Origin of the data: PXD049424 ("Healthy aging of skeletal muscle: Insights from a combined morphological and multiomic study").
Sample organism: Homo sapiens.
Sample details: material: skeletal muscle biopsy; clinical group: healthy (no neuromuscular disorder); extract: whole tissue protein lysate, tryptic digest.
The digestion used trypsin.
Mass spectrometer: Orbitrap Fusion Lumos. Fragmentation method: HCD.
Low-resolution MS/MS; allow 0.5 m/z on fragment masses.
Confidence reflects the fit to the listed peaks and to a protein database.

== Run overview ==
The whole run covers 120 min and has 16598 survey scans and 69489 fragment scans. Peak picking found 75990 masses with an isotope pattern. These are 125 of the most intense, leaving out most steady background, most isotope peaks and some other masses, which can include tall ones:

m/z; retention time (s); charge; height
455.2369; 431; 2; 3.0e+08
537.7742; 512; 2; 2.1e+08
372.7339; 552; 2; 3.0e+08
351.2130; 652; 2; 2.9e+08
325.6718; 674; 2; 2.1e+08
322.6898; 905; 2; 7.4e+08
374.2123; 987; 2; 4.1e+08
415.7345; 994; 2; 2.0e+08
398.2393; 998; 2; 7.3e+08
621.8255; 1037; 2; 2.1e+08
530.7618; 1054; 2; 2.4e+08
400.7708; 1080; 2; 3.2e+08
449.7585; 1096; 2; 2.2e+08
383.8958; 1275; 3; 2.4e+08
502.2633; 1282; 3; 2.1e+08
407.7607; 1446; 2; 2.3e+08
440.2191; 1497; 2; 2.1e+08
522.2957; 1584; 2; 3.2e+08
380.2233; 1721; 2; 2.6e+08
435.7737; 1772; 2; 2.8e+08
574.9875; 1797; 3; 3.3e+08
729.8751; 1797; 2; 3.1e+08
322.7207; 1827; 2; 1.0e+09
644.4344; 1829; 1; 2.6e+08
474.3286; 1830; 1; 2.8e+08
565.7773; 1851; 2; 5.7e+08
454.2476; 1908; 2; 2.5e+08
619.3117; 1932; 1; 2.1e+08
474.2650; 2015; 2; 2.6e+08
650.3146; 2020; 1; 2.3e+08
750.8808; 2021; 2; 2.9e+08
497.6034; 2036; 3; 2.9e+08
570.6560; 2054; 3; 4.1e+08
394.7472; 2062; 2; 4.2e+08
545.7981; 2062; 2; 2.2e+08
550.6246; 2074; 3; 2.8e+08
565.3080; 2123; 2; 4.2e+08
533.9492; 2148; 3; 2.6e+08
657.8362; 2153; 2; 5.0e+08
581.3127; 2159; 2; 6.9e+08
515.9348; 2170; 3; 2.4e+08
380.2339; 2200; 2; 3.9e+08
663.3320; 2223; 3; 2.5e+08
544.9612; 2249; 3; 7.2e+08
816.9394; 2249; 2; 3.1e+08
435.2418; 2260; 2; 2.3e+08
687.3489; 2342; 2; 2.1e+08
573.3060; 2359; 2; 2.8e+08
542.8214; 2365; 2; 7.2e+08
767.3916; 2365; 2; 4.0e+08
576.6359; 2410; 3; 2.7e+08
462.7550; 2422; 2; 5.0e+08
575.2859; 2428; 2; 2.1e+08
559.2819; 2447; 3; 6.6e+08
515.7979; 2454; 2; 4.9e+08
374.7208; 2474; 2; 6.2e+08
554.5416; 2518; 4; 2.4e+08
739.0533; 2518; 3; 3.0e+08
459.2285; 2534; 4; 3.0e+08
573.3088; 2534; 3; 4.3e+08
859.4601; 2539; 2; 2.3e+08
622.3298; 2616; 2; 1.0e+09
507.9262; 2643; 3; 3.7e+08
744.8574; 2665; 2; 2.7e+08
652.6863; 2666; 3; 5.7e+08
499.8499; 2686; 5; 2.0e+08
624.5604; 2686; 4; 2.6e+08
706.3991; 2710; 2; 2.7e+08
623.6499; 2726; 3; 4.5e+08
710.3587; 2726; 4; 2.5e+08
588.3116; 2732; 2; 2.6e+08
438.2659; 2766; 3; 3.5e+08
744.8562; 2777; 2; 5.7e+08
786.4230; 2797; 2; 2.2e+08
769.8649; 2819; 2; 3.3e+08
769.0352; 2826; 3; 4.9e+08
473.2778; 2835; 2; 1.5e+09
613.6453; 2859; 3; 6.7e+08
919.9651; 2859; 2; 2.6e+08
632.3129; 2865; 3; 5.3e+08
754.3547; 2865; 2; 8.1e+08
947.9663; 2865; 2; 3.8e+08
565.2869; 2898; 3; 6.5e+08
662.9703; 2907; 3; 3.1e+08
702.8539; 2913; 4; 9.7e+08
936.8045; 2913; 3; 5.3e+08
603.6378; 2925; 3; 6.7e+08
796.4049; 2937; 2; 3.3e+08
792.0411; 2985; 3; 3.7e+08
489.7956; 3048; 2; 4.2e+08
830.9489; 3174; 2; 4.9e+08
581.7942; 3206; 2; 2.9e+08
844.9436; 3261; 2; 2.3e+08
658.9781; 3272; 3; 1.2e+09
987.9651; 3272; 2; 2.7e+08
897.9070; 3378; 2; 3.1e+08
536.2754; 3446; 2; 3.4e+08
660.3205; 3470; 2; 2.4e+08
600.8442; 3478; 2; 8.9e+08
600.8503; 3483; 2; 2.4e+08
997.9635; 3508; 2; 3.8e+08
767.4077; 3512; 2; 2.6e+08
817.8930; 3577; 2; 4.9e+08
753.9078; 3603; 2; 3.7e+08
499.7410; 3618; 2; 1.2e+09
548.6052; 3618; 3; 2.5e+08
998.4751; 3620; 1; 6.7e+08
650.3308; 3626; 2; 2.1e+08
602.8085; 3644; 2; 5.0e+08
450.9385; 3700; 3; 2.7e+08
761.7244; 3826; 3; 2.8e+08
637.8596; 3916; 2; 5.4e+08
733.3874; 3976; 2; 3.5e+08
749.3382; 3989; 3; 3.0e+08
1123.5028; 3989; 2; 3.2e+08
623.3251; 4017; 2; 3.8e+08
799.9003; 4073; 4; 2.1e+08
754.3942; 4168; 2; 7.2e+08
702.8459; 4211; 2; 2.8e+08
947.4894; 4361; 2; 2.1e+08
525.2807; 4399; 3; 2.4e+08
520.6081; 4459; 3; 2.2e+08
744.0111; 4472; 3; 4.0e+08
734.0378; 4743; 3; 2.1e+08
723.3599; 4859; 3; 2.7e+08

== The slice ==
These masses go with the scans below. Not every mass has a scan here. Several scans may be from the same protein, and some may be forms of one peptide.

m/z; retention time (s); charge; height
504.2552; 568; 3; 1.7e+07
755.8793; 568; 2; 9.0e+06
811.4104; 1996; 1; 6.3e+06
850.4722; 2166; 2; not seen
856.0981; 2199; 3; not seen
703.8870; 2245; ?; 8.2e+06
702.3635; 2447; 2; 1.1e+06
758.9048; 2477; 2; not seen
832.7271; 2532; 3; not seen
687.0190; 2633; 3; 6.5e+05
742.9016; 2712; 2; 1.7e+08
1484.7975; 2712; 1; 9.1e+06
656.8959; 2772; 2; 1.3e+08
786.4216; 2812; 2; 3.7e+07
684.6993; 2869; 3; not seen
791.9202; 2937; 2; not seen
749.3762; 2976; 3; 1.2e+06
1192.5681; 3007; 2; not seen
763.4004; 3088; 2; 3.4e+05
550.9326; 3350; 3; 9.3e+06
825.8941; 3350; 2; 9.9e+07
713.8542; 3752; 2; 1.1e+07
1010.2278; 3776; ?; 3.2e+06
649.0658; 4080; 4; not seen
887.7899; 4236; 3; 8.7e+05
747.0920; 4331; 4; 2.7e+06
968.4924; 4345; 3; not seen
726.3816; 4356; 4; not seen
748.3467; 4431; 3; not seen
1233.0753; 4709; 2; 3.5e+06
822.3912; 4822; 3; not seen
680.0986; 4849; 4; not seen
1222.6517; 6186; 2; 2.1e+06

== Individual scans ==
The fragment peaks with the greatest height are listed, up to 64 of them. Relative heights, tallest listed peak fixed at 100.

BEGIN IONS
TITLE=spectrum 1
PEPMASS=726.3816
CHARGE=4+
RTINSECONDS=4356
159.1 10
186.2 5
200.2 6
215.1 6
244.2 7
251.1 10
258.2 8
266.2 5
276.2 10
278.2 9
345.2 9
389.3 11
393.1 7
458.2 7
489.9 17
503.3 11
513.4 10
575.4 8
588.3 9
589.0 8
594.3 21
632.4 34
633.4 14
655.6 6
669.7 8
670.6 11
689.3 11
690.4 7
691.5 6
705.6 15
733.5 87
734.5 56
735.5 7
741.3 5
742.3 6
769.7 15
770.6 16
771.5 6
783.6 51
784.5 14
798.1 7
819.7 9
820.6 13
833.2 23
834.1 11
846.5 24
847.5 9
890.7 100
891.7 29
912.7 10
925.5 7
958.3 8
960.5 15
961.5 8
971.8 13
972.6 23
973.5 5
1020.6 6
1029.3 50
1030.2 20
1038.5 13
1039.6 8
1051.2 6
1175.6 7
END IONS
Candidate sequences:
* GKAEAHFALIHYAGVVDYNITGWLEK [confident]
From: Myosin-2 (MYH2, Q9UKX2)
Peak labels: 159.1 = imm W, 186.2 = b2, 258.2 = y2-18, 276.2 = y2, 389.3 = y3, 489.9 = b14(3+), 575.4 = y4, 588.3 = b11(2+), 594.3 = b6, 632.4 = y5, 633.4 = y5 iso1, 705.6 = b13(2+), 733.5 = y6, 741.3 = b7, 770.6 = y20(3+), 783.6 = b15(2+), 833.2 = b16(2+), 846.5 = y7, 847.5 = y7 iso1, 890.7 = b17(2+), 925.5 = b9, 960.5 = y8, 961.5 = y8 iso1, 971.8 = b18(2+), 1029.3 = b19(2+), 1038.5 = b10, 1039.6 = b10 iso1, 1175.6 = b11

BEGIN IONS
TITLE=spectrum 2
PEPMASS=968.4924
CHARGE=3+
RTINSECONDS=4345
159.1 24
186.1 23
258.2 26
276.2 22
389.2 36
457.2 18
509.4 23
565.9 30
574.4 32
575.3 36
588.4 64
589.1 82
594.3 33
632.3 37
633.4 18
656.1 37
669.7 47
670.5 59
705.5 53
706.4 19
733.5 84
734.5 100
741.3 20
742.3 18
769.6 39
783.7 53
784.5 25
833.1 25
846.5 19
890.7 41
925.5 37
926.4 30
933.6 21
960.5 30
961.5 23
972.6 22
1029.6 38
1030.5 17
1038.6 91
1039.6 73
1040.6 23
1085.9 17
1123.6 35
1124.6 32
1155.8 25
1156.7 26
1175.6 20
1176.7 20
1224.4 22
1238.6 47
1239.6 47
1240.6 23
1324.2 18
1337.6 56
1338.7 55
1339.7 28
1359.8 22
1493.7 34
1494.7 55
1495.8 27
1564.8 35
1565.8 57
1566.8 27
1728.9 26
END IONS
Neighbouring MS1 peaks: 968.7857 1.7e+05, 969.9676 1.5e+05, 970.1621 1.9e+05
Candidate sequences: unknown

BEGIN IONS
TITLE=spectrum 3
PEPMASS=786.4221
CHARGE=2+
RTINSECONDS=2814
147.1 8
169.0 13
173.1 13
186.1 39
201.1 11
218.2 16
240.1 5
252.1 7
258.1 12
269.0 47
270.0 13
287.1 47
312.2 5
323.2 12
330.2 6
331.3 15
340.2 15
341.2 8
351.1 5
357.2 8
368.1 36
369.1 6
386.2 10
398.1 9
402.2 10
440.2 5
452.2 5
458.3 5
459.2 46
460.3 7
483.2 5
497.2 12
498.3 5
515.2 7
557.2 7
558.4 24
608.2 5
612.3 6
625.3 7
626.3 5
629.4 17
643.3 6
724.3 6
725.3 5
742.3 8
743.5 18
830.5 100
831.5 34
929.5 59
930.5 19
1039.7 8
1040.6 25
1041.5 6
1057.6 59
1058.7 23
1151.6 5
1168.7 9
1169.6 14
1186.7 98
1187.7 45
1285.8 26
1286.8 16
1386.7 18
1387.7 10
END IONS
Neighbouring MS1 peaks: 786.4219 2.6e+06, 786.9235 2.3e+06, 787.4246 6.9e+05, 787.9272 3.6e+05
Candidate sequences:
* GQTVEQVSNAVGALAK [confident]
From: Myosin-2 (MYH2, Q9UKX2)
Peak labels: 147.1 = y1, 169.0 = b2-17, 186.1 = b2, 201.1 = y2-17, 218.2 = y2, 269.0 = b3-18, 287.1 = b3, 331.3 = y3, 368.1 = b4-18, 386.2 = b4, 402.2 = y4, 459.2 = y5, 460.3 = y5 iso1, 497.2 = b5-18, 515.2 = b5, 558.4 = y6, 612.3 = y7-17, 625.3 = b6-18, 629.4 = y7, 643.3 = b6, 724.3 = b7-18, 742.3 = b7, 743.5 = y8, 830.5 = y9, 831.5 = y9 iso1, 929.5 = y10, 930.5 = y10 iso1, 1040.6 = y11-17, 1041.5 = y11-17 iso1, 1057.6 = y11, 1058.7 = y11 iso1, 1168.7 = y12-18, 1169.6 = y12-17, 1186.7 = y12, 1187.7 = y12 iso1, 1285.8 = y13, 1286.8 = y13 iso1, 1386.7 = y14, 1387.7 = y14 iso1

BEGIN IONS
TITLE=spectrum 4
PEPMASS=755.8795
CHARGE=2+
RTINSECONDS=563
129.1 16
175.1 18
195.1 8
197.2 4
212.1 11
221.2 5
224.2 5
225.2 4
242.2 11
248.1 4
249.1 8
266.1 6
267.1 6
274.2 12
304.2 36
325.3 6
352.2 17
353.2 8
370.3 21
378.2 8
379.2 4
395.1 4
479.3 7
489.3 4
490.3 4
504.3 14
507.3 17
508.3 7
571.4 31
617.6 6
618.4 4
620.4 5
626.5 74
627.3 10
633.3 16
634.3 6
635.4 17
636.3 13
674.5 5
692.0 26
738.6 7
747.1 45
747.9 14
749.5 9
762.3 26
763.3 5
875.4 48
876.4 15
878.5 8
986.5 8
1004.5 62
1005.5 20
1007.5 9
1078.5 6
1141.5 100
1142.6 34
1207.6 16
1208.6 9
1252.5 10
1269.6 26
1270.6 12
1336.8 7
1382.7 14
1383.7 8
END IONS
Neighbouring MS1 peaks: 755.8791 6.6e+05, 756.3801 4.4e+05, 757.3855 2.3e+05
Candidate sequences:
* KLQHELEEAEER [confident]
From: Myosin-2 (MYH2, Q9UKX2) (or a close relative)
Peak labels: 175.1 = y1, 224.2 = b2-18, 242.2 = b2, 304.2 = y2, 352.2 = b3-18, 370.3 = b3, 479.3 = a4, 489.3 = b4-18, 490.3 = b4-17, 504.3 = y4, 507.3 = b4, 508.3 = b4 iso1, 571.4 = y9(2+), 626.5 = y10-18(2+), 633.3 = y5, 634.3 = y5 iso1, 635.4 = y10(2+), 636.3 = b5, 692.0 = y11(2+), 747.1 = precursor-18(2+), 749.5 = b6, 762.3 = y6, 763.3 = y6 iso1, 875.4 = y7, 876.4 = y7 iso1, 878.5 = b7, 986.5 = y8-18, 1004.5 = y8, 1005.5 = y8 iso1, 1007.5 = b8, 1078.5 = b9, 1141.5 = y9, 1142.6 = y9 iso1, 1207.6 = b10, 1208.6 = b10 iso1, 1252.5 = y10-17, 1269.6 = y10, 1270.6 = y10 iso1, 1336.8 = b11, 1382.7 = y11, 1383.7 = y11 iso1

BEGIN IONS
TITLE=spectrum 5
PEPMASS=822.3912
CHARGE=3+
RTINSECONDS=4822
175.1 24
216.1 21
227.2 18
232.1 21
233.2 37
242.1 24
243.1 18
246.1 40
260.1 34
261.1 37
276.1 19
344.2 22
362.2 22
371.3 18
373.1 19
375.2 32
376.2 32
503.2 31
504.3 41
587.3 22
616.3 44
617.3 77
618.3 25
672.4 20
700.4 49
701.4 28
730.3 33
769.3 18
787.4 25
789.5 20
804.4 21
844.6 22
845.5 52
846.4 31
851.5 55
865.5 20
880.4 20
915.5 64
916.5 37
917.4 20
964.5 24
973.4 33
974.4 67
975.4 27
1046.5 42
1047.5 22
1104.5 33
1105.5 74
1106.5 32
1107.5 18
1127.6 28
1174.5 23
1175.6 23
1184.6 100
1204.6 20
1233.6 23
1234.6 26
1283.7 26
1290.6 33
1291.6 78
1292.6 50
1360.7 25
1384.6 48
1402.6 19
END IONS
Candidate sequences:
* KLETDISQMQGEMEDILQ(deam)EAR [fairly confident]
From: Myosin-2 (MYH2, Q9UKX2)
Peak labels: 175.1 = y1, 242.1 = b2, 246.1 = y2, 371.3 = b3, 375.2 = y3, 504.3 = y4, 587.3 = b5, 616.3 = b11(2+), 617.3 = y5, 618.3 = y5 iso1, 700.4 = b6, 701.4 = b6 iso1, 730.3 = y6, 769.3 = b7-18, 787.4 = b7, 845.5 = y7, 846.4 = y7 iso1, 915.5 = b8, 916.5 = b8 iso1, 974.4 = y8, 975.4 = y8 iso1, 1046.5 = b9, 1047.5 = b9 iso1, 1105.5 = y9, 1106.5 = y9 iso1, 1174.5 = b10, 1234.6 = y10, 1291.6 = y11, 1292.6 = y11 iso1, 1360.7 = b12, 1402.6 = y12-17

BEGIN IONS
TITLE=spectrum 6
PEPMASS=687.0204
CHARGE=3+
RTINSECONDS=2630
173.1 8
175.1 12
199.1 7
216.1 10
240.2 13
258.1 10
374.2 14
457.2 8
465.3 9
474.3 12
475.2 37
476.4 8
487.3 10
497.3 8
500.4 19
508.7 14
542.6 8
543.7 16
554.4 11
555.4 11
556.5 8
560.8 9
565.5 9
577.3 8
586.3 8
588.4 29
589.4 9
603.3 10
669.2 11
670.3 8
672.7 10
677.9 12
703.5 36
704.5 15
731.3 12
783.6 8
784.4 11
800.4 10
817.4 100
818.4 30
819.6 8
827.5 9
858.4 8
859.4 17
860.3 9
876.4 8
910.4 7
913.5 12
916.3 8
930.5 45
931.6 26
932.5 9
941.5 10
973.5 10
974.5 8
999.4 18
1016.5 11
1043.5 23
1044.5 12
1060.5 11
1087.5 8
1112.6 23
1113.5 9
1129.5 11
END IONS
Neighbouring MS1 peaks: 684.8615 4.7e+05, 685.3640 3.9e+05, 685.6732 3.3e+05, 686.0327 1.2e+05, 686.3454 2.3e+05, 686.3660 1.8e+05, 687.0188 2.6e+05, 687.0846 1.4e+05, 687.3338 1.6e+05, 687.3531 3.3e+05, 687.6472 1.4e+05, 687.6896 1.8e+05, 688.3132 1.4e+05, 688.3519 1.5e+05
Candidate sequences:
* SKEEEQQ(deam)RLINDLTAQR [leaning]
* SKEEEQ(deam)QRLINDLTAQR [doubtful]
From: Myosin-2 (MYH2, Q9UKX2)
Peak labels, taking the likeliest candidate: 173.1 = b3(2+), 175.1 = y1, 199.1 = b2-17, 216.1 = b2, 374.2 = y3, 474.3 = b4, 475.2 = y4, 476.4 = y4 iso1, 508.7 = b8(2+), 565.5 = b9(2+), 586.3 = b5-17, 588.4 = y5, 589.4 = y5 iso1, 603.3 = b5, 703.5 = y6, 704.5 = y6 iso1, 731.3 = b6, 817.4 = y7, 818.4 = y7 iso1, 858.4 = y14(2+), 913.5 = y8-17 or y15-18(2+), 930.5 = y8, 931.6 = y8 iso1, 1016.5 = b8, 1043.5 = y9, 1044.5 = y9 iso1, 1129.5 = b9

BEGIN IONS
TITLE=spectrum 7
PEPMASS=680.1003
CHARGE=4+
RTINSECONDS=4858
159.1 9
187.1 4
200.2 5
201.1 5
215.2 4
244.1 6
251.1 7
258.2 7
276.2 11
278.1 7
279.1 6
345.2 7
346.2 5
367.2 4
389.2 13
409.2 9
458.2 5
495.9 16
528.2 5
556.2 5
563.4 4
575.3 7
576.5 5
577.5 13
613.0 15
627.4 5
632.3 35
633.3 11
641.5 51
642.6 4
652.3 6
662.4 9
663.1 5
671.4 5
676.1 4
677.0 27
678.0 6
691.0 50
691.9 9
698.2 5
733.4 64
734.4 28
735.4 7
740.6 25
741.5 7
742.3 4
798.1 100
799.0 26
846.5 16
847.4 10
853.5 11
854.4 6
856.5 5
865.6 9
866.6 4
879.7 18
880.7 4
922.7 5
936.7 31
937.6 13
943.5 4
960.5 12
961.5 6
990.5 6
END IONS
Relative to scan 1, this peptide measures about 185.13 Da lighter. Recurring here: scan 1's y2, y3, y4, y5, y6, y7 and y8. Shifted by that mass, divided by the ion's charge: scan 1's b6 to 409.2 (b4 here), b7 to 556.2 (b5 here), b10 to 853.5 (b8 here), b11 to 990.5 (b9 here), b11(2+) to 495.9 (b9(2+) here).
Candidate sequences:
* AEAHFALIHYAGVVDYNITGWLEK [confident]
From: Myosin-2 (MYH2, Q9UKX2)
Peak labels: 159.1 = imm W, 201.1 = b2, 244.1 = a3, 258.2 = y2-18, 276.2 = y2, 367.2 = y6(2+), 389.2 = y3, 409.2 = b4, 495.9 = b9(2+), 528.2 = a5, 556.2 = b5, 575.3 = y4, 577.5 = b10(2+), 613.0 = b11(2+), 627.4 = b6, 632.3 = y5, 633.3 = y5 iso1, 641.5 = b12(2+), 662.4 = b18(3+), 691.0 = b13(2+), 733.4 = y6, 734.4 = y6 iso1, 740.6 = b14(2+), 798.1 = b15(2+), 846.5 = y7, 847.4 = y7 iso1, 853.5 = b8, 854.4 = b8 iso1, 879.7 = b16(2+), 936.7 = b17(2+), 943.5 = y8-17, 960.5 = y8, 961.5 = y8 iso1, 990.5 = b9

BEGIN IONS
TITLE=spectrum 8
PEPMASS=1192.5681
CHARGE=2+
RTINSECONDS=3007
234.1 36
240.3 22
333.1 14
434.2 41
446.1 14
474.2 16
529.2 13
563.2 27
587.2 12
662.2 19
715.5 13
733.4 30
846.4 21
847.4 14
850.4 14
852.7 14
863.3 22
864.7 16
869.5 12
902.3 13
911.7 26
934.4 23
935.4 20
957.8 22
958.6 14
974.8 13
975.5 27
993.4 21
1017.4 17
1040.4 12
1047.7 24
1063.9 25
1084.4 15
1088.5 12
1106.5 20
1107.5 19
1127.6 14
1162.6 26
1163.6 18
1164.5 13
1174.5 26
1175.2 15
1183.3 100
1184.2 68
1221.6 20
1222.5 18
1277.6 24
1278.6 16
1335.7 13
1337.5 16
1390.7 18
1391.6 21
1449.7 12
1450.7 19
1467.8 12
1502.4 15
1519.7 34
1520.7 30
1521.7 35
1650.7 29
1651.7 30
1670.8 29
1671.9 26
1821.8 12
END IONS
Candidate sequences:
* EKSEMKMEIDDLASNVETVSK at M+1 [leaning]
From: Myosin-2 (MYH2, Q9UKX2), if the peptide is right
Peak labels: 234.1 = y2, 333.1 = y3, 434.2 = y4, 446.1 = a4, 474.2 = b4, 563.2 = y5, 587.2 = b5-18, 662.2 = y6, 733.4 = b6, 846.4 = b7-18 or y8-17, 863.3 = y8, 934.4 = y9, 975.5 = b17(2+) or b8-18, 993.4 = b8, 1063.9 = y19(2+), 1088.5 = b9-18, 1106.5 = b9, 1127.6 = y20(2+), 1162.6 = y11, 1163.6 = y11 iso1, 1183.3 = precursor-18(2+), 1221.6 = b10, 1222.5 = b10 iso1, 1277.6 = y12, 1278.6 = y12 iso1, 1390.7 = y13, 1449.7 = b12, 1519.7 = y14, 1650.7 = y15, 1651.7 = y15 iso1

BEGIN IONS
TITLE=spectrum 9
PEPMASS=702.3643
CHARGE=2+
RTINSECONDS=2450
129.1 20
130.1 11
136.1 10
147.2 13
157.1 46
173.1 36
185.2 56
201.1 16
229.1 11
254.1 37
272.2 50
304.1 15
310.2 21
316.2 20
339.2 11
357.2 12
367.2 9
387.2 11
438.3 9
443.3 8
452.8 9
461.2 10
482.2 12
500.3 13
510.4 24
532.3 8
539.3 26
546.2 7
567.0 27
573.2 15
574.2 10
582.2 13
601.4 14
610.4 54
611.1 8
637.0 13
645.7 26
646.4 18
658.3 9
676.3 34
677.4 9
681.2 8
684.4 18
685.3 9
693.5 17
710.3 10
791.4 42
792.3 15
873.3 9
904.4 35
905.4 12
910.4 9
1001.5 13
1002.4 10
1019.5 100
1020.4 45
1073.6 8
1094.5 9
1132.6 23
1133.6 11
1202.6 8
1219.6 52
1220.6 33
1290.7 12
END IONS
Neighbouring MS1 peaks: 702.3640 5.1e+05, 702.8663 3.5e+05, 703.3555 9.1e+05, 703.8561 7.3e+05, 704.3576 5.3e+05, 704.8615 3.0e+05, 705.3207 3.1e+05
Candidate sequences:
* LASIDIDHTQYK [confident]
From: Myosin-2 (MYH2, Q9UKX2) (or a close relative)
Peak labels: 129.1 = y1-18, 136.1 = imm Y, 147.2 = y1, 157.1 = a2, 185.2 = b2, 254.1 = b3-18, 272.2 = b3, 310.2 = y2, 357.2 = a4, 367.2 = b4-18, 438.3 = y3, 452.8 = y7(2+), 482.2 = b5-18, 500.3 = b5, 510.4 = y8(2+), 539.3 = y4, 567.0 = y9(2+), 610.4 = y10(2+), 658.3 = y5-18, 676.3 = y5, 677.4 = y5 iso1, 693.5 = precursor-18(2+), 710.3 = b7-18, 791.4 = y6, 792.3 = y6 iso1, 904.4 = y7, 905.4 = y7 iso1, 1001.5 = y8-18, 1019.5 = y8, 1020.4 = y8 iso1, 1094.5 = b10, 1132.6 = y9, 1133.6 = y9 iso1, 1202.6 = y10-17, 1219.6 = y10, 1220.6 = y10 iso1, 1290.7 = y11

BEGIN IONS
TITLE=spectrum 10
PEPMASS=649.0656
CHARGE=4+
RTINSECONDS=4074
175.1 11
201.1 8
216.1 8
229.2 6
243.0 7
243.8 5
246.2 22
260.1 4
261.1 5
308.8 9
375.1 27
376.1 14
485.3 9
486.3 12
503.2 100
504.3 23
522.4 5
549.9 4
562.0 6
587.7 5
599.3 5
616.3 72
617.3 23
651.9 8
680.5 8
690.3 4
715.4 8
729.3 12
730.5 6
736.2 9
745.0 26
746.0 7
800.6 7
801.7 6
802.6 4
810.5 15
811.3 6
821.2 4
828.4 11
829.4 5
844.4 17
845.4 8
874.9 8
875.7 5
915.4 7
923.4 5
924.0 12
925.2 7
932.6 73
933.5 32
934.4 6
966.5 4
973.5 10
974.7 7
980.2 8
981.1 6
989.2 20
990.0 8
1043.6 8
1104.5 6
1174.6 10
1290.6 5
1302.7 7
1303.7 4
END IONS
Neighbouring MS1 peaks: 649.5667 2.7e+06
Candidate sequences:
* KKLETDISQMQGEMEDILQEAR at M+1 [fairly confident]
From: Myosin-2 (MYH2, Q9UKX2)
Peak labels: 175.1 = y1, 246.2 = y2, 308.8 = y5(2+), 375.1 = y3, 485.3 = y4-18, 486.3 = y4-17, 503.2 = y4, 504.3 = y4 iso1, 522.4 = b9(2+), 599.3 = y5-17, 616.3 = y5, 617.3 = y5 iso1, 651.9 = b11(2+), 680.5 = b12(2+), 715.4 = b6, 729.3 = y6, 745.0 = b13(2+), 810.5 = b14(2+), 828.4 = b7, 829.4 = b7 iso1, 844.4 = y7, 845.4 = y7 iso1, 874.9 = b15(2+), 915.4 = b8, 923.4 = b16-18(2+), 932.6 = b16(2+), 973.5 = y8, 980.2 = b17-18(2+), 989.2 = b17(2+), 1043.6 = b9, 1104.5 = y9, 1174.6 = b10, 1290.6 = y11, 1302.7 = b11, 1303.7 = b11 iso1

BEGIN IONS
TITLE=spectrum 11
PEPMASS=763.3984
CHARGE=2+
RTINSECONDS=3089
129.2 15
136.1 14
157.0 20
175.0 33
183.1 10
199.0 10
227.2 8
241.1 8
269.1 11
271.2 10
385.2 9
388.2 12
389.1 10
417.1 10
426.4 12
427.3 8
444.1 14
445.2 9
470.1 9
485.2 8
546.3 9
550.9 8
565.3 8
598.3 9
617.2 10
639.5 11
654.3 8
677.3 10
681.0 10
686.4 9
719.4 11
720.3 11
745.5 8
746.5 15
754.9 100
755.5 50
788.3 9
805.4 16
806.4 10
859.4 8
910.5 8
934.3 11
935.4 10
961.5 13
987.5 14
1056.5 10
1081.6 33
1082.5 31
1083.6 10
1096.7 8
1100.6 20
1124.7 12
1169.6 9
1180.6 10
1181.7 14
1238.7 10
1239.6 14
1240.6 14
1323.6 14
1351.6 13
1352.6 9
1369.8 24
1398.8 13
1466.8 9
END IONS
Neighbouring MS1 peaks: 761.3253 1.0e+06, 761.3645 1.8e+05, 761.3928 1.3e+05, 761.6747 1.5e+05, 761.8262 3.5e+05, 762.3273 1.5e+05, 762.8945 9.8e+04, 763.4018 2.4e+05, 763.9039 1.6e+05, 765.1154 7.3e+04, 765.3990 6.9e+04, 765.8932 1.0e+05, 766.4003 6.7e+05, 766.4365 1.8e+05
Candidate sequences:
* REAIFCIQYNIR [confident]
From: Myosin-2 (MYH2, Q9UKX2)
Peak labels: 129.2 = a1, 136.1 = imm Y, 157.0 = y1-18, 175.0 = y1, 269.1 = b2-17, 271.2 = y2-17, 385.2 = y3-17, 417.1 = b7(2+), 470.1 = b4, 565.3 = y4, 617.2 = b5, 754.9 = precursor-18(2+), 805.4 = a7, 961.5 = b8, 1056.5 = y8, 1169.6 = y9, 1238.7 = b10, 1240.6 = y10, 1323.6 = a11, 1351.6 = b11, 1369.8 = y11

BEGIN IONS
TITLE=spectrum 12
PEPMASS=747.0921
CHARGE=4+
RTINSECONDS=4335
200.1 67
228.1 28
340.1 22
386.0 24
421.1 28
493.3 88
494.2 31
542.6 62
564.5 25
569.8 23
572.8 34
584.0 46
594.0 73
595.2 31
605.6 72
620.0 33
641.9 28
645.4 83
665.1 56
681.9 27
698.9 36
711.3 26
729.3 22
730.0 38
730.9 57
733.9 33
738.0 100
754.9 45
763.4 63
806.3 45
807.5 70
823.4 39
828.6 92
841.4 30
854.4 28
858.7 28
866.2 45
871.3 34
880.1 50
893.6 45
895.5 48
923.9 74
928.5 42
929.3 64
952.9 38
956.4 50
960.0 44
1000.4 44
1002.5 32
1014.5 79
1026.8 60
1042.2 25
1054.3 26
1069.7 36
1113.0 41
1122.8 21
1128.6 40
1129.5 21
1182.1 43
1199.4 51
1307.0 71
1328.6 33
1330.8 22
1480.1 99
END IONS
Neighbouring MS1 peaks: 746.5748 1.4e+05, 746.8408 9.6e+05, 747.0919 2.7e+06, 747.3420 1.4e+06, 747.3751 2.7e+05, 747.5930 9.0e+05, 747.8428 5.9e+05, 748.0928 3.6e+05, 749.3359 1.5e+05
Candidate sequences:
* QVEQEKC(cam)ELQ(deam)AALEEAEASLEHEEGK [doubtful]
* QVEQEKC(cam)EIQ(deam)AALEEAEASLEHEEGK [doubtful]
* QVEQEKC(cam)ELQAALEEAEASLEHEEGK at M+1 [doubtful]
* QVEQ(deam)EKC(cam)ELQAALEEAEASLEHEEGK [doubtful]
From: Myosin-2 (MYH2, Q9UKX2) (or a close relative)
Peak labels, taking the likeliest candidate: 200.1 = a2, 228.1 = b2, 340.1 = b3-17, 421.1 = y7(2+), 572.8 = b9(2+), 711.3 = y6-17, 729.3 = y13(2+), 841.4 = y7, 928.5 = y8, 929.3 = b16(2+), 1042.2 = y19(2+), 1122.8 = y20(2+), 1128.6 = y10, 1199.4 = y11, 1328.6 = y12

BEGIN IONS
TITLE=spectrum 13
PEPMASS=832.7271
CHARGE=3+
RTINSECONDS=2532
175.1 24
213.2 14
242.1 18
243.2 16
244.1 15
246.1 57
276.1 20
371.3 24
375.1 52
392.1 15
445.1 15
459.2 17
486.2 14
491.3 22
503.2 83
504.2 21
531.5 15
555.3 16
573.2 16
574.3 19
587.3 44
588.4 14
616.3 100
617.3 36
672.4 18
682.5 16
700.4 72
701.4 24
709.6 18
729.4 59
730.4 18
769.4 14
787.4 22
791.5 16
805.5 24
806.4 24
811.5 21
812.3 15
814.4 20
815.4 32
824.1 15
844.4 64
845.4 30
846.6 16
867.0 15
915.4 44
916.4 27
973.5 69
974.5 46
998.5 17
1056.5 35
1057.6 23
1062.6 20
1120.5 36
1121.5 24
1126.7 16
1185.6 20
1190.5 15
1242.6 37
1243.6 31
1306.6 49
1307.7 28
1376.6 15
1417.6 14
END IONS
Relative to scan 5, this peptide measures about 31.01 Da heavier. The peaks in common include that scan's b3, b5, b6, b7, b8, y1, y2 and y3.
Candidate sequences:
* KLETDISQM(ox)QGEM(ox)EDILQEAR [confident]
From: Myosin-2 (MYH2, Q9UKX2)
Peak labels: 175.1 = y1, 242.1 = b2, 246.1 = y2, 371.3 = b3, 375.1 = y3, 486.2 = y4-17, 503.2 = y4, 504.2 = y4 iso1, 587.3 = b5, 588.4 = b5 iso1, 616.3 = y5, 617.3 = y5 iso1, 672.4 = a6, 700.4 = b6, 701.4 = b6 iso1, 729.4 = y6, 730.4 = y6 iso1, 769.4 = b7-18, 787.4 = b7, 791.5 = y13(2+), 844.4 = y7, 845.4 = y7 iso1, 915.4 = b8, 916.4 = b8 iso1, 973.5 = y8, 974.5 = y8 iso1, 1062.6 = b9, 1120.5 = y9, 1121.5 = y9 iso1, 1190.5 = b10, 1306.6 = y11, 1307.7 = y11 iso1, 1376.6 = b12, 1417.6 = y12-17

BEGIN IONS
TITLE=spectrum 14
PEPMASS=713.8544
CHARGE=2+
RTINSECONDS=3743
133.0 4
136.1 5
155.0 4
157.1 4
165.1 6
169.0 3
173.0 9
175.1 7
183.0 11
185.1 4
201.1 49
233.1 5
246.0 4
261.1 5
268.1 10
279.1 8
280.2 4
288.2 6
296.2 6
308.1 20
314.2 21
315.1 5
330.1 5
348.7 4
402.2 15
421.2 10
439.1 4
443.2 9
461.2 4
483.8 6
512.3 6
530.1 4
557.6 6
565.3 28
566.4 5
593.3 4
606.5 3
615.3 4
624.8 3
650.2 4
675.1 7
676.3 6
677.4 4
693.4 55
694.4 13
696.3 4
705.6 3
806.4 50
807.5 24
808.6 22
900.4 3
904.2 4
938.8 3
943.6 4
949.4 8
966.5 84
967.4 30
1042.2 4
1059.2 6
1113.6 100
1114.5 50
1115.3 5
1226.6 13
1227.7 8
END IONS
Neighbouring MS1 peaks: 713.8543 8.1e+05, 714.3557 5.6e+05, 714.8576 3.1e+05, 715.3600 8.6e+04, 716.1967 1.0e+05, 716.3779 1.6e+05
Candidate sequences:
* EAIFC(cam)IQYNIR [fairly confident]
From: Myosin-2 (MYH2, Q9UKX2)
Peak labels: 136.1 = imm Y, 157.1 = y1-18, 173.0 = a2, 175.1 = y1, 183.0 = b2-18, 201.1 = b2, 288.2 = y2, 296.2 = b3-18, 314.2 = b3, 402.2 = y3, 443.2 = b4-18, 461.2 = b4, 483.8 = y7(2+), 565.3 = y4, 566.4 = y4 iso1, 593.3 = a5, 693.4 = y5, 694.4 = y5 iso1, 806.4 = y6, 807.5 = y6 iso1, 949.4 = y7-17, 966.5 = y7, 967.4 = y7 iso1, 1113.6 = y8, 1114.5 = y8 iso1, 1226.6 = y9, 1227.7 = y9 iso1

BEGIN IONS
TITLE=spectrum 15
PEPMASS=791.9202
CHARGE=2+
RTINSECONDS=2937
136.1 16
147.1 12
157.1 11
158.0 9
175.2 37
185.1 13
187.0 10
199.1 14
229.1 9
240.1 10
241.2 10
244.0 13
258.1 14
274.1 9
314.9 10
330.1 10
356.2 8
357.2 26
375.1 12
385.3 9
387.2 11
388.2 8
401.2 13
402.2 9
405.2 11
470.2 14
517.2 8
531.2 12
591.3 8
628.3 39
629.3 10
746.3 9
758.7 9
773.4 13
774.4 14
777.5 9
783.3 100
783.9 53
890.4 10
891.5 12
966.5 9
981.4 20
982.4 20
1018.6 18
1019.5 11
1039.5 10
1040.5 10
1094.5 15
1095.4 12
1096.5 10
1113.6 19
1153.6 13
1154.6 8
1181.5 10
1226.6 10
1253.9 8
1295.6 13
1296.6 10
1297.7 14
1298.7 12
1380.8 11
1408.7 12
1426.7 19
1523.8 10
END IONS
Compared with scan 11, the neutral mass is about 57.04 Da heavier. Shared peaks include that scan's b4 and y1. Moved by the same mass: scan 11's b8 to 1018.6, b10 to 1295.6, b11 to 1408.7, y8 to 1113.6, y9 to 1226.6.
Candidate sequences:
* REAIFC(cam)IQYNIR [fairly confident]
From: Myosin-2 (MYH2, Q9UKX2)
Peak labels: 136.1 = imm Y, 157.1 = y1-18, 175.2 = y1, 258.1 = a2, 357.2 = b3, 385.3 = y3-17, 470.2 = b4, 591.3 = b9(2+), 777.5 = b6, 783.3 = precursor-18(2+), 890.4 = b7, 966.5 = y7, 1018.6 = b8, 1019.5 = b8 iso1, 1113.6 = y8, 1153.6 = a9, 1181.5 = b9, 1226.6 = y9, 1295.6 = b10, 1296.6 = b10 iso1, 1297.7 = y10, 1298.7 = y10 iso1, 1408.7 = b11, 1426.7 = y11

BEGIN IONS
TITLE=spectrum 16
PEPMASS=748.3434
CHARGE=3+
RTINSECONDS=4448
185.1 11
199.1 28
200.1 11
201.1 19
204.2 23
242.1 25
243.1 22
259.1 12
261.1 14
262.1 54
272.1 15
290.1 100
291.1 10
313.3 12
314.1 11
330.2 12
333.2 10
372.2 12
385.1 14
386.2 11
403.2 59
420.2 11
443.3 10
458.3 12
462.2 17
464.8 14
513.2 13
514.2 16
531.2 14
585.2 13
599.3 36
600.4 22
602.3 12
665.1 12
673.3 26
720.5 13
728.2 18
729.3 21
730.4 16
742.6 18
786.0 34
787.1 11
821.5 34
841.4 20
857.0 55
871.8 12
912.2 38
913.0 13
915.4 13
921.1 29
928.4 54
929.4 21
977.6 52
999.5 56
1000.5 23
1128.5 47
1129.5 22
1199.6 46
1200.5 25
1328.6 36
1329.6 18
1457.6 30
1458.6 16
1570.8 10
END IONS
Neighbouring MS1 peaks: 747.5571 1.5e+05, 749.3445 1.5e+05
Candidate sequences:
* C(cam)ELQAALEEAEASLEHEEGK [tentative]
* C(cam)EIQAALEEAEASLEHEEGK [tentative]
I/L variants: identical fragment masses.
From: Myosin-2 (MYH2, Q9UKX2) (or a close relative)
Peak labels, taking the likeliest candidate: 204.2 = y2, 262.1 = a2, 272.1 = b2-18, 290.1 = b2, 333.2 = y3, 385.1 = b3-18, 403.2 = b3, 462.2 = y4, 464.8 = y8(2+), 513.2 = b4-18, 514.2 = b4-17, 531.2 = b4, 585.2 = b5-17, 599.3 = y5, 602.3 = b5, 665.1 = y12(2+), 673.3 = b6, 720.5 = y13-18(2+), 728.2 = y6, 729.3 = y13(2+), 742.6 = precursor-18(3+), 786.0 = y14(2+), 821.5 = y15(2+), 841.4 = y7, 857.0 = y16(2+), 915.4 = b8, 921.1 = y17(2+), 928.4 = y8, 929.4 = y8 iso1, 977.6 = y18(2+), 999.5 = y9, 1000.5 = y9 iso1, 1128.5 = y10, 1129.5 = y10 iso1, 1199.6 = y11, 1200.5 = y11 iso1, 1328.6 = y12, 1329.6 = y12 iso1, 1457.6 = y13, 1458.6 = y13 iso1, 1570.8 = y14

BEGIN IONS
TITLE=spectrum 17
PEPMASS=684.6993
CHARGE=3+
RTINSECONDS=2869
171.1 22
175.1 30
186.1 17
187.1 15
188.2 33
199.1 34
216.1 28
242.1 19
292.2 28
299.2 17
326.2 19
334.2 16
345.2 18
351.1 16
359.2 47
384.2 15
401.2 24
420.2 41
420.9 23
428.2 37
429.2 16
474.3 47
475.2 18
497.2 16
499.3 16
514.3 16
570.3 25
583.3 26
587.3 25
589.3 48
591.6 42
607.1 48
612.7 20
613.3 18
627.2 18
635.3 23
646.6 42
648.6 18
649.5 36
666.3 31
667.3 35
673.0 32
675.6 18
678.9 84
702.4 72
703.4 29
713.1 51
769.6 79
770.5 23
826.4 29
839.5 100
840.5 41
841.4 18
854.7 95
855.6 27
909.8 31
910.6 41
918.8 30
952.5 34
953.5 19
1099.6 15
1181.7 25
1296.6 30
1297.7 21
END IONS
Candidate sequences:
* NTQGILKDTQIHLDDALR at M+1 [fairly confident]
From: Myosin-2 (MYH2, Q9UKX2) (or a close relative)
Peak labels: 175.1 = y1, 188.2 = a2, 216.1 = b2, 326.2 = b3-18, 359.2 = y3, 384.2 = b4-17, 401.2 = b4, 420.2 = y7(2+), 474.3 = y4, 475.2 = y4 iso1, 497.2 = b5-17, 514.3 = b5, 570.3 = y15(3+), 589.3 = y5, 591.6 = y10(2+), 607.1 = b11(2+), 612.7 = y16(3+), 627.2 = b6, 646.6 = y17(3+), 648.6 = y11(2+), 666.3 = b12-18(2+), 675.6 = b12(2+), 702.4 = y6, 703.4 = y6 iso1, 713.1 = y12(2+), 769.6 = y13(2+), 826.4 = y14(2+), 839.5 = y7, 840.5 = y7 iso1, 854.7 = y15(2+), 918.8 = y16(2+), 952.5 = y8, 953.5 = y8 iso1, 1099.6 = b10, 1181.7 = y10, 1296.6 = y11, 1297.7 = y11 iso1

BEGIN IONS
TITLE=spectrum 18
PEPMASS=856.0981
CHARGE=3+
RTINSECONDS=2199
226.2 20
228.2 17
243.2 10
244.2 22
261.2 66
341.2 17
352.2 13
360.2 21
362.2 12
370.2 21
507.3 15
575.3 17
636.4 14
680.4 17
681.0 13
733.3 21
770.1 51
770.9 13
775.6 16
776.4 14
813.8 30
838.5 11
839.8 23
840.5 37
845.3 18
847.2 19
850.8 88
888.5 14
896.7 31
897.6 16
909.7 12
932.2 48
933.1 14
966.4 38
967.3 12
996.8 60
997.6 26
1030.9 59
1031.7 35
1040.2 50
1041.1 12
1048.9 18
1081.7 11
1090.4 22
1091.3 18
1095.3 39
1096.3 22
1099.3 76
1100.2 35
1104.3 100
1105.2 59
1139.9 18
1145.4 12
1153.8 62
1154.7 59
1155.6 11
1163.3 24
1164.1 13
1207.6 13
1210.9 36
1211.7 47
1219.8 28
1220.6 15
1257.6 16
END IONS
Against scan 4, the neutral mass is about 1055.53 Da heavier. Recurring here: that scan's b3, b4, b5 and b10. Moved by the same mass, divided by the ion's charge: that scan's y9(2+) to 1099.3 (y19(2+) here), y10(2+) to 1163.3 (y20(2+) here), y11(2+) to 1219.8 (y21(2+) here).
Candidate sequences:
* KLQHELEEAEERADIAESQVNK [confident]
From: Myosin-2 (MYH2, Q9UKX2) (or a close relative)
Peak labels: 243.2 = y2-18, 244.2 = y2-17, 261.2 = y2, 352.2 = b3-18, 360.2 = y3, 370.2 = b3, 507.3 = b4, 575.3 = y5, 636.4 = b5, 680.4 = y12(2+), 733.3 = y19(3+), 775.6 = y7, 839.8 = b14(2+), 845.3 = y15(2+), 888.5 = y8, 896.7 = b15(2+), 909.7 = y16(2+), 932.2 = b16(2+), 966.4 = y17(2+), 996.8 = b17(2+), 1030.9 = y18(2+), 1040.2 = b18(2+), 1095.3 = b19-18(2+), 1099.3 = y19(2+), 1104.3 = b19(2+), 1153.8 = b20(2+), 1163.3 = y20(2+), 1207.6 = b10, 1210.9 = b21(2+), 1219.8 = y21(2+)

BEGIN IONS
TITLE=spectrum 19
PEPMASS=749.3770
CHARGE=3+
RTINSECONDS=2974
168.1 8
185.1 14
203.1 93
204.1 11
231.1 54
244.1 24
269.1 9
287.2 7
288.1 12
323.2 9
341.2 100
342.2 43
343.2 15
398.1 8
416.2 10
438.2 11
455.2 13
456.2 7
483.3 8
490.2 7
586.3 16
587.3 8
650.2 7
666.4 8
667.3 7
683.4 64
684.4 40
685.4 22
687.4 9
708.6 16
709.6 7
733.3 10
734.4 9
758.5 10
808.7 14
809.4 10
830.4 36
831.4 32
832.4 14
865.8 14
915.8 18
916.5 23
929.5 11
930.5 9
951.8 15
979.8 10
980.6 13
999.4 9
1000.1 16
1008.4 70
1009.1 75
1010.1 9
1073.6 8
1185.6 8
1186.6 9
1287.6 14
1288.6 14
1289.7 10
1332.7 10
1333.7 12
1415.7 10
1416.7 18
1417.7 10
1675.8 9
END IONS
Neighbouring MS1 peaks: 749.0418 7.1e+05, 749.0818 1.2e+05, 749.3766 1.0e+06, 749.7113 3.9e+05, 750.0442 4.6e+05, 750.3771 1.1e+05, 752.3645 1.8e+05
Candidate sequences:
* TEGGATLTVKDDQ(deam)VFPMNPPK [tentative]
* TEGGATLTVKDDQVFPMNPPK at M+1 [doubtful]
* TEGGATLTVKDDQVFPMN(deam)PPK [doubtful]
From: Myosin-2 (MYH2, Q9UKX2), if the peptide is right
Peak labels, taking the likeliest candidate: 203.1 = a2, 231.1 = b2, 244.1 = y2, 288.1 = b3, 323.2 = y3-18, 341.2 = y3, 398.1 = b5-18, 416.2 = b5, 438.2 = y4-17, 455.2 = y4, 586.3 = y5, 650.2 = b13-18(2+), 666.4 = y6-17, 683.4 = y6, 758.5 = y13(2+), 808.7 = y14(2+), 830.4 = y7 or b9, 865.8 = y15(2+), 915.8 = y16(2+), 929.5 = y8, 951.8 = y17(2+), 979.8 = y18(2+), 1008.4 = y19(2+), 1073.6 = b11, 1288.6 = y11, 1289.7 = y11 iso1, 1416.7 = y12 or b14

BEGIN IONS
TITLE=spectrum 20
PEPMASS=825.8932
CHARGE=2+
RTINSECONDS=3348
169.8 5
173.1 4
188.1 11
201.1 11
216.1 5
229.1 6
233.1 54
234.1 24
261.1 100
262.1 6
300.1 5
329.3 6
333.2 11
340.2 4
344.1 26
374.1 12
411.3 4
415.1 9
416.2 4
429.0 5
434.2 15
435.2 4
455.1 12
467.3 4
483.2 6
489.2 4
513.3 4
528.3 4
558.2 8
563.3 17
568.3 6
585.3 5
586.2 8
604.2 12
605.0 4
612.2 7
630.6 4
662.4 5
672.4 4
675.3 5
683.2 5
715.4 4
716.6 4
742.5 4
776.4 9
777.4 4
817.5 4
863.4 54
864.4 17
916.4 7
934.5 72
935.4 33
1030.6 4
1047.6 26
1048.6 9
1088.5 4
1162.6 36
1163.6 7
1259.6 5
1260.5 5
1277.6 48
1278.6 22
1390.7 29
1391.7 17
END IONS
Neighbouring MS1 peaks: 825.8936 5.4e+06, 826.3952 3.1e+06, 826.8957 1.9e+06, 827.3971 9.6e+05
Candidate sequences:
* MEIDDLASNVETVSK [fairly confident]
From: Myosin-2 (MYH2, Q9UKX2)
Peak labels: 216.1 = y2-18, 233.1 = a2, 234.1 = y2, 261.1 = b2, 333.2 = y3, 374.1 = b3, 434.2 = y4, 435.2 = y4 iso1, 489.2 = b4, 563.3 = y5, 586.2 = b5-18, 604.2 = b5, 662.4 = y6, 776.4 = y7, 777.4 = y7 iso1, 863.4 = y8, 864.4 = y8 iso1, 916.4 = y9-18, 934.5 = y9, 935.4 = y9 iso1, 1030.6 = y10-17, 1047.6 = y10, 1048.6 = y10 iso1, 1088.5 = b10, 1162.6 = y11, 1163.6 = y11 iso1, 1259.6 = y12-18, 1260.5 = y12-17, 1277.6 = y12, 1278.6 = y12 iso1, 1390.7 = y13, 1391.7 = y13 iso1

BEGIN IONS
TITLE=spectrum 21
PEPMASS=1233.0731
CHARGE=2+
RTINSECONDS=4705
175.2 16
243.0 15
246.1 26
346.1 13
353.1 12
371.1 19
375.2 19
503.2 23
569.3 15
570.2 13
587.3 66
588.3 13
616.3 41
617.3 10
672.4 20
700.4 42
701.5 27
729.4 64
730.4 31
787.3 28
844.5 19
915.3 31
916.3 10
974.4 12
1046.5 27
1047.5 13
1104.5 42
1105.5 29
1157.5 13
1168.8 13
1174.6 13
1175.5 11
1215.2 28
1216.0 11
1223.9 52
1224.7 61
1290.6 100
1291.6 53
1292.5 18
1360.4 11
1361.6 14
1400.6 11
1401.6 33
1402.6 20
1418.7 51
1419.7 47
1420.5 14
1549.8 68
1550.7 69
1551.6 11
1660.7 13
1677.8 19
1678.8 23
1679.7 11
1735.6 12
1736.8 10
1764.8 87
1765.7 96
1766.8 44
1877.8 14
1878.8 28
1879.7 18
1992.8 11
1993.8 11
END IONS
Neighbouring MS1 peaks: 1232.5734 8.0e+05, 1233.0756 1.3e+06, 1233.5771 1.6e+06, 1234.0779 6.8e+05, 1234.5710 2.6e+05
The same neutral mass as scan 5, at another charge, but 2 min earlier. A modification may sit on another residue here, which would move the fragments between the two sites. Recurring here: that scan's b5, b6, b7, b8, b9, y1, y2 and y3.
Candidate sequences:
* KLETDISQMQ(deam)GEMEDILQEAR [leaning]
* KLETDISQMQGEMEDILQEAR at M+1 [doubtful]
* KLETDISQ(deam)MQGEMEDILQEAR [doubtful]
From: Myosin-2 (MYH2, Q9UKX2)
Peak labels, taking the likeliest candidate: 175.2 = y1, 246.1 = y2, 353.1 = b3-18, 371.1 = b3, 375.2 = y3, 503.2 = y4, 569.3 = b5-18, 587.3 = b5, 588.3 = b5 iso1, 616.3 = y5, 617.3 = y5 iso1, 672.4 = a6, 700.4 = b6, 729.4 = y6, 730.4 = y6 iso1, 787.3 = b7, 844.5 = y7, 915.3 = b8, 916.3 = b8 iso1, 1046.5 = b9, 1047.5 = b9 iso1, 1104.5 = y9, 1105.5 = y9 iso1, 1157.5 = b10-18, 1223.9 = precursor-18(2+), 1290.6 = y11, 1291.6 = y11 iso1, 1361.6 = b12, 1419.7 = y12, 1420.5 = y12 iso1, 1550.7 = y13, 1551.6 = y13 iso1, 1660.7 = y14-18, 1678.8 = y14, 1679.7 = y14 iso1, 1878.8 = y16, 1879.7 = y16 iso1

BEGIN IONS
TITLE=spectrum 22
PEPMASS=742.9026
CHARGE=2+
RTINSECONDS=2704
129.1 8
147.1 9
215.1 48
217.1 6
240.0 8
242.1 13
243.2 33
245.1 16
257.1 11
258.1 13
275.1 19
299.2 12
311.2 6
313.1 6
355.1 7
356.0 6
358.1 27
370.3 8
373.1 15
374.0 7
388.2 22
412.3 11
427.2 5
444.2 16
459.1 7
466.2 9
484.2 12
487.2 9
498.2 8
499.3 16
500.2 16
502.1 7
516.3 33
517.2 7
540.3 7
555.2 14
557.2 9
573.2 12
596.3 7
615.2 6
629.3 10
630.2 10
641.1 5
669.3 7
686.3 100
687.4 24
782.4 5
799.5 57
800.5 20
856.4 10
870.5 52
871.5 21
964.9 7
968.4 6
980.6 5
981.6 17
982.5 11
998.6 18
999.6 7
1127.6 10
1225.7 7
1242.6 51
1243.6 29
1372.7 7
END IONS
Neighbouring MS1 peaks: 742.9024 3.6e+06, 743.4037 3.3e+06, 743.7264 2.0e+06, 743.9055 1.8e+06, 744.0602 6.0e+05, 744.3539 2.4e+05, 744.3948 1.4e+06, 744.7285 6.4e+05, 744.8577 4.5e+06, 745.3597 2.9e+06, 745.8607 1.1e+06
Candidate sequences:
* IEDEQALGIQLQK [confident]
From: Myosin-2 (MYH2, Q9UKX2)
Peak labels: 129.1 = y1-18, 147.1 = y1, 215.1 = a2, 243.2 = b2, 257.1 = y2-18, 258.1 = y2-17, 275.1 = y2, 358.1 = b3, 370.3 = y3-18, 388.2 = y3, 459.1 = a4, 487.2 = b4, 499.3 = y4-17, 516.3 = y4, 517.2 = y4 iso1, 615.2 = b5, 629.3 = y5, 686.3 = y6 or b6, 799.5 = y7, 800.5 = y7 iso1, 856.4 = b8, 870.5 = y8, 871.5 = y8 iso1, 980.6 = y9-18, 981.6 = y9-17, 982.5 = y9-17 iso1, 998.6 = y9, 999.6 = y9 iso1, 1127.6 = y10, 1225.7 = y11-17, 1242.6 = y11, 1243.6 = y11 iso1

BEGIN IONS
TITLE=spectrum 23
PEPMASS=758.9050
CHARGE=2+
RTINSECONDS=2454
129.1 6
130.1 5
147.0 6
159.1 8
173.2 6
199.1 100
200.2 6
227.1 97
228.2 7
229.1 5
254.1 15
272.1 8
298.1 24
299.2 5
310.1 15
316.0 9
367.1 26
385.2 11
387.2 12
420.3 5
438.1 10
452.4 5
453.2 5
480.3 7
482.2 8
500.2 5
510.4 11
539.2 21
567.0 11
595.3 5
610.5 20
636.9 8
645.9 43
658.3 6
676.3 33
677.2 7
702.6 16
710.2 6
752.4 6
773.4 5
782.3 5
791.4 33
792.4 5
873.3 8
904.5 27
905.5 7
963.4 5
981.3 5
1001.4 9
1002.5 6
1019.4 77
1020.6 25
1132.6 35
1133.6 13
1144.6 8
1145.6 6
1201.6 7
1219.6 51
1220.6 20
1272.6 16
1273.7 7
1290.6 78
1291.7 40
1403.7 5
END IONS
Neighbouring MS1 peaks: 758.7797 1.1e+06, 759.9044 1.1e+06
Against scan 9, the neutral mass is about 113.08 Da heavier. Recurring here: scan 9's y7, y8, y8(2+), y9, y9(2+), y10, y10(2+) and y11. Shifted by that mass: that scan's b2 to 298.1 (b3 here), b3 to 385.2 (b4 here).
Candidate sequences:
* LLASIDIDHTQYK [confident]
From: Myosin-2 (MYH2, Q9UKX2) (or a close relative)
Peak labels: 129.1 = y1-18, 147.0 = y1, 199.1 = a2, 227.1 = b2, 298.1 = b3, 310.1 = y2, 367.1 = b4-18, 385.2 = b4, 387.2 = y6-18(2+), 420.3 = y3-18, 438.1 = y3, 480.3 = b5-18, 510.4 = y8(2+), 539.2 = y4, 567.0 = y9(2+), 595.3 = b6-18, 610.5 = y10(2+), 636.9 = y11-18(2+), 645.9 = y11(2+), 658.3 = y5-18, 676.3 = y5, 677.2 = y5 iso1, 702.6 = y12(2+), 773.4 = y6-18, 791.4 = y6, 792.4 = y6 iso1, 904.5 = y7, 905.5 = y7 iso1, 1001.4 = y8-18, 1019.4 = y8, 1020.6 = y8 iso1, 1132.6 = y9, 1133.6 = y9 iso1, 1201.6 = y10-18, 1219.6 = y10, 1220.6 = y10 iso1, 1272.6 = y11-18, 1273.7 = y11-18 iso1, 1290.6 = y11, 1291.7 = y11 iso1, 1403.7 = y12

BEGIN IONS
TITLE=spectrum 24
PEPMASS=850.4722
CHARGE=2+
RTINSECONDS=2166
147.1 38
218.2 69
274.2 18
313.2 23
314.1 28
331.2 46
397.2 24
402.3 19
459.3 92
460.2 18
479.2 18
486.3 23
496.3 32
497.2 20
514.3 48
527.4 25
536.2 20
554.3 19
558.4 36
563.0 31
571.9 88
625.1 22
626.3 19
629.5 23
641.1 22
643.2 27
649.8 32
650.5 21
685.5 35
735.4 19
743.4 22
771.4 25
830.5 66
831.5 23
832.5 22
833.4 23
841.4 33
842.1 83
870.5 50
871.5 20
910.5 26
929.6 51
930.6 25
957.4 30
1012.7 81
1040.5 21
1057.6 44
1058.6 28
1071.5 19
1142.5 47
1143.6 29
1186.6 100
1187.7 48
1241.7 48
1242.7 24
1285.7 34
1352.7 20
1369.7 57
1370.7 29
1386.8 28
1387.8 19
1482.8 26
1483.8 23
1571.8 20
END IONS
Against scan 3, this peptide measures about 128.10 Da heavier. Shared peaks include that scan's y7, y8, y9, y10, y11, y12, y13 and y14. Moved by the same mass: that scan's b2 to 314.1 (b3 here), b4 to 514.3 (b5 here), b6 to 771.4 (b7 here), b7 to 870.5 (b8 here).
Candidate sequences:
* KGQTVEQVSNAVGALAK [confident]
From: Myosin-2 (MYH2, Q9UKX2)
Peak labels: 147.1 = y1, 218.2 = y2, 313.2 = y3-18, 314.1 = b3, 331.2 = y3, 397.2 = b4-18, 402.3 = y4, 459.3 = y5, 460.2 = y5 iso1, 479.2 = b9(2+), 486.3 = a5, 496.3 = b5-18, 514.3 = b5, 558.4 = y6, 571.9 = b11(2+), 626.3 = b6-17, 629.5 = y7, 643.2 = b6 or y13(2+), 685.5 = b14(2+), 743.4 = y8, 771.4 = b7, 830.5 = y9, 831.5 = y9 iso1, 841.4 = precursor-18(2+), 870.5 = b8, 871.5 = b8 iso1, 929.6 = y10, 930.6 = y10 iso1, 957.4 = b9, 1040.5 = y11-17, 1057.6 = y11, 1058.6 = y11 iso1, 1071.5 = b10, 1142.5 = b11, 1143.6 = b11 iso1, 1186.6 = y12, 1187.7 = y12 iso1, 1241.7 = b12, 1242.7 = b12 iso1, 1285.7 = y13, 1352.7 = b14-17, 1369.7 = b14, 1370.7 = b14 iso1, 1386.8 = y14, 1387.8 = y14 iso1, 1482.8 = b15, 1483.8 = b15 iso1, 1571.8 = y16

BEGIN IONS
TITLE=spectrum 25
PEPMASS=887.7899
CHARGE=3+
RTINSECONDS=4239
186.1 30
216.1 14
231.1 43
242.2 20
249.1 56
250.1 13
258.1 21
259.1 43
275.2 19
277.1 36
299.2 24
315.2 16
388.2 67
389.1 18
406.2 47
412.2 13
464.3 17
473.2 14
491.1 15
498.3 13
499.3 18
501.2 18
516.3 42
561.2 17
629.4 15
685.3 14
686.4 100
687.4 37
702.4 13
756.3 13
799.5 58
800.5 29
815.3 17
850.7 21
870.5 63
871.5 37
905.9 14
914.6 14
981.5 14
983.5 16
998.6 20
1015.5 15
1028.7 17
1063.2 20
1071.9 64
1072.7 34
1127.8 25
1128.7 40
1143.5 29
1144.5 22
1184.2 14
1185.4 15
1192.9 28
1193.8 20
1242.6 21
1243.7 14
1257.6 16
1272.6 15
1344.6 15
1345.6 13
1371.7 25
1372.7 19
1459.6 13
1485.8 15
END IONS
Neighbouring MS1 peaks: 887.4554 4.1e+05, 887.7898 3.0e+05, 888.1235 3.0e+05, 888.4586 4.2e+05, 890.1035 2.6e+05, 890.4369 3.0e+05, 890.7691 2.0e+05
Against scan 22, the neutral mass is about 1176.56 Da heavier. Recurring here: that scan's y2, y3, y4, y5, y7, y8, y9 and y11.
Candidate sequences:
* EFEISNLQ(deam)SKIEDEQALGIQLQK [leaning]
* EFEISN(deam)LQSKIEDEQALGIQLQK [doubtful]
Too few site-determining ions to place the modification firmly.
From: Myosin-2 (MYH2, Q9UKX2)
Peak labels, taking the likeliest candidate: 249.1 = a2, 258.1 = y2-17, 259.1 = b2-18 or y4(2+), 275.2 = y2, 277.1 = b2, 315.2 = y5(2+), 388.2 = y3, 389.1 = y3 iso1, 406.2 = b3, 498.3 = y4-18, 499.3 = y4-17, 501.2 = b4-18, 516.3 = y4, 629.4 = y5, 686.4 = y6, 687.4 = y6 iso1, 799.5 = y7, 800.5 = y7 iso1, 815.3 = b7-18, 850.7 = y15(2+), 870.5 = y8, 871.5 = y8 iso1, 905.9 = y16-18(2+), 998.6 = y9, 1028.7 = y18(2+), 1063.2 = y19-18(2+), 1071.9 = y19(2+), 1128.7 = y20(2+), 1184.2 = y21-18(2+), 1242.6 = y11, 1243.7 = y11 iso1, 1272.6 = b11-18, 1371.7 = y12, 1372.7 = y12 iso1

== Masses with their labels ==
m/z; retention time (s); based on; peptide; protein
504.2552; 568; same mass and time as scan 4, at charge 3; KLQHELEEAEER; MYH2 (or a close relative)
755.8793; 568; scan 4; KLQHELEEAEER; MYH2 (or a close relative)
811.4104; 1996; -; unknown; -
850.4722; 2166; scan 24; KGQTVEQVSNAVGALAK; MYH2
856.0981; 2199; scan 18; KLQHELEEAEERADIAESQVNK; MYH2 (or a close relative)
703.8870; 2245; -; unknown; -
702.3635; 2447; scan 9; LASIDIDHTQYK; MYH2 (or a close relative)
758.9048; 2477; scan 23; LLASIDIDHTQYK; MYH2 (or a close relative)
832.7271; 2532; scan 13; KLETDISQM(ox)QGEM(ox)EDILQEAR; MYH2
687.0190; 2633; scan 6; SKEEEQQ(deam)RLINDLTAQR (uncertain); MYH2
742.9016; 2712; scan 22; IEDEQALGIQLQK; MYH2
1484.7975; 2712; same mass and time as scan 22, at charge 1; IEDEQALGIQLQK; MYH2
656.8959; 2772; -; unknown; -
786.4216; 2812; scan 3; GQTVEQVSNAVGALAK; MYH2
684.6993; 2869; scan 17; NTQGILKDTQIHLDDALR at M+1; MYH2 (or a close relative)
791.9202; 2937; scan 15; REAIFC(cam)IQYNIR; MYH2
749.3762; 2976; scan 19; TEGGATLTVKDDQ(deam)VFPMNPPK (uncertain); MYH2, if the peptide is right
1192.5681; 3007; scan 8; EKSEMKMEIDDLASNVETVSK at M+1 (uncertain); MYH2, if the peptide is right
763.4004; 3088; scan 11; REAIFCIQYNIR; MYH2
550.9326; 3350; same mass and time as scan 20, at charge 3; MEIDDLASNVETVSK; MYH2
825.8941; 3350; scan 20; MEIDDLASNVETVSK; MYH2
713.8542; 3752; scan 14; EAIFC(cam)IQYNIR; MYH2
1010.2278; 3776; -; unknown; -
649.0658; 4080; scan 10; KKLETDISQMQGEMEDILQEAR at M+1; MYH2
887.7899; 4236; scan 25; EFEISNLQ(deam)SKIEDEQALGIQLQK (site uncertain); MYH2
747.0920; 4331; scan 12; QVEQEKC(cam)ELQ(deam)AALEEAEASLEHEEGK (modification uncertain); MYH2 (or a close relative)
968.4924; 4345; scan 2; unknown; -
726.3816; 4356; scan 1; GKAEAHFALIHYAGVVDYNITGWLEK; MYH2
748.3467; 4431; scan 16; C(cam)ELQAALEEAEASLEHEEGK (I or L uncertain); MYH2 (or a close relative)
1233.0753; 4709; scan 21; KLETDISQMQ(deam)GEMEDILQEAR (modification uncertain); MYH2
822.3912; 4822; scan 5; KLETDISQMQGEMEDILQ(deam)EAR; MYH2
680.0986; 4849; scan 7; AEAHFALIHYAGVVDYNITGWLEK; MYH2
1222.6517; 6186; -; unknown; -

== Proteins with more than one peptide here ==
- Scans 1, 3, 4, 5, 6, 7, 9, 10, 11, 12, 13, 14, 15, 16, 17, 18, 20, 21, 22, 23, 24 and 25: 19 peptides of Myosin-2 (MYH2, Q9UKX2). These scans cover residues 416-432, 574-599, 751-763, 814-825, 1090-1112, 1232-1246, 1267-1283, 1538-1563, 1651-1668, 1734-1755 and 1904-1925 of its 1941 residues. 7 of the peptides could also come from a close relative. Scans 8 and 19 may belong here too.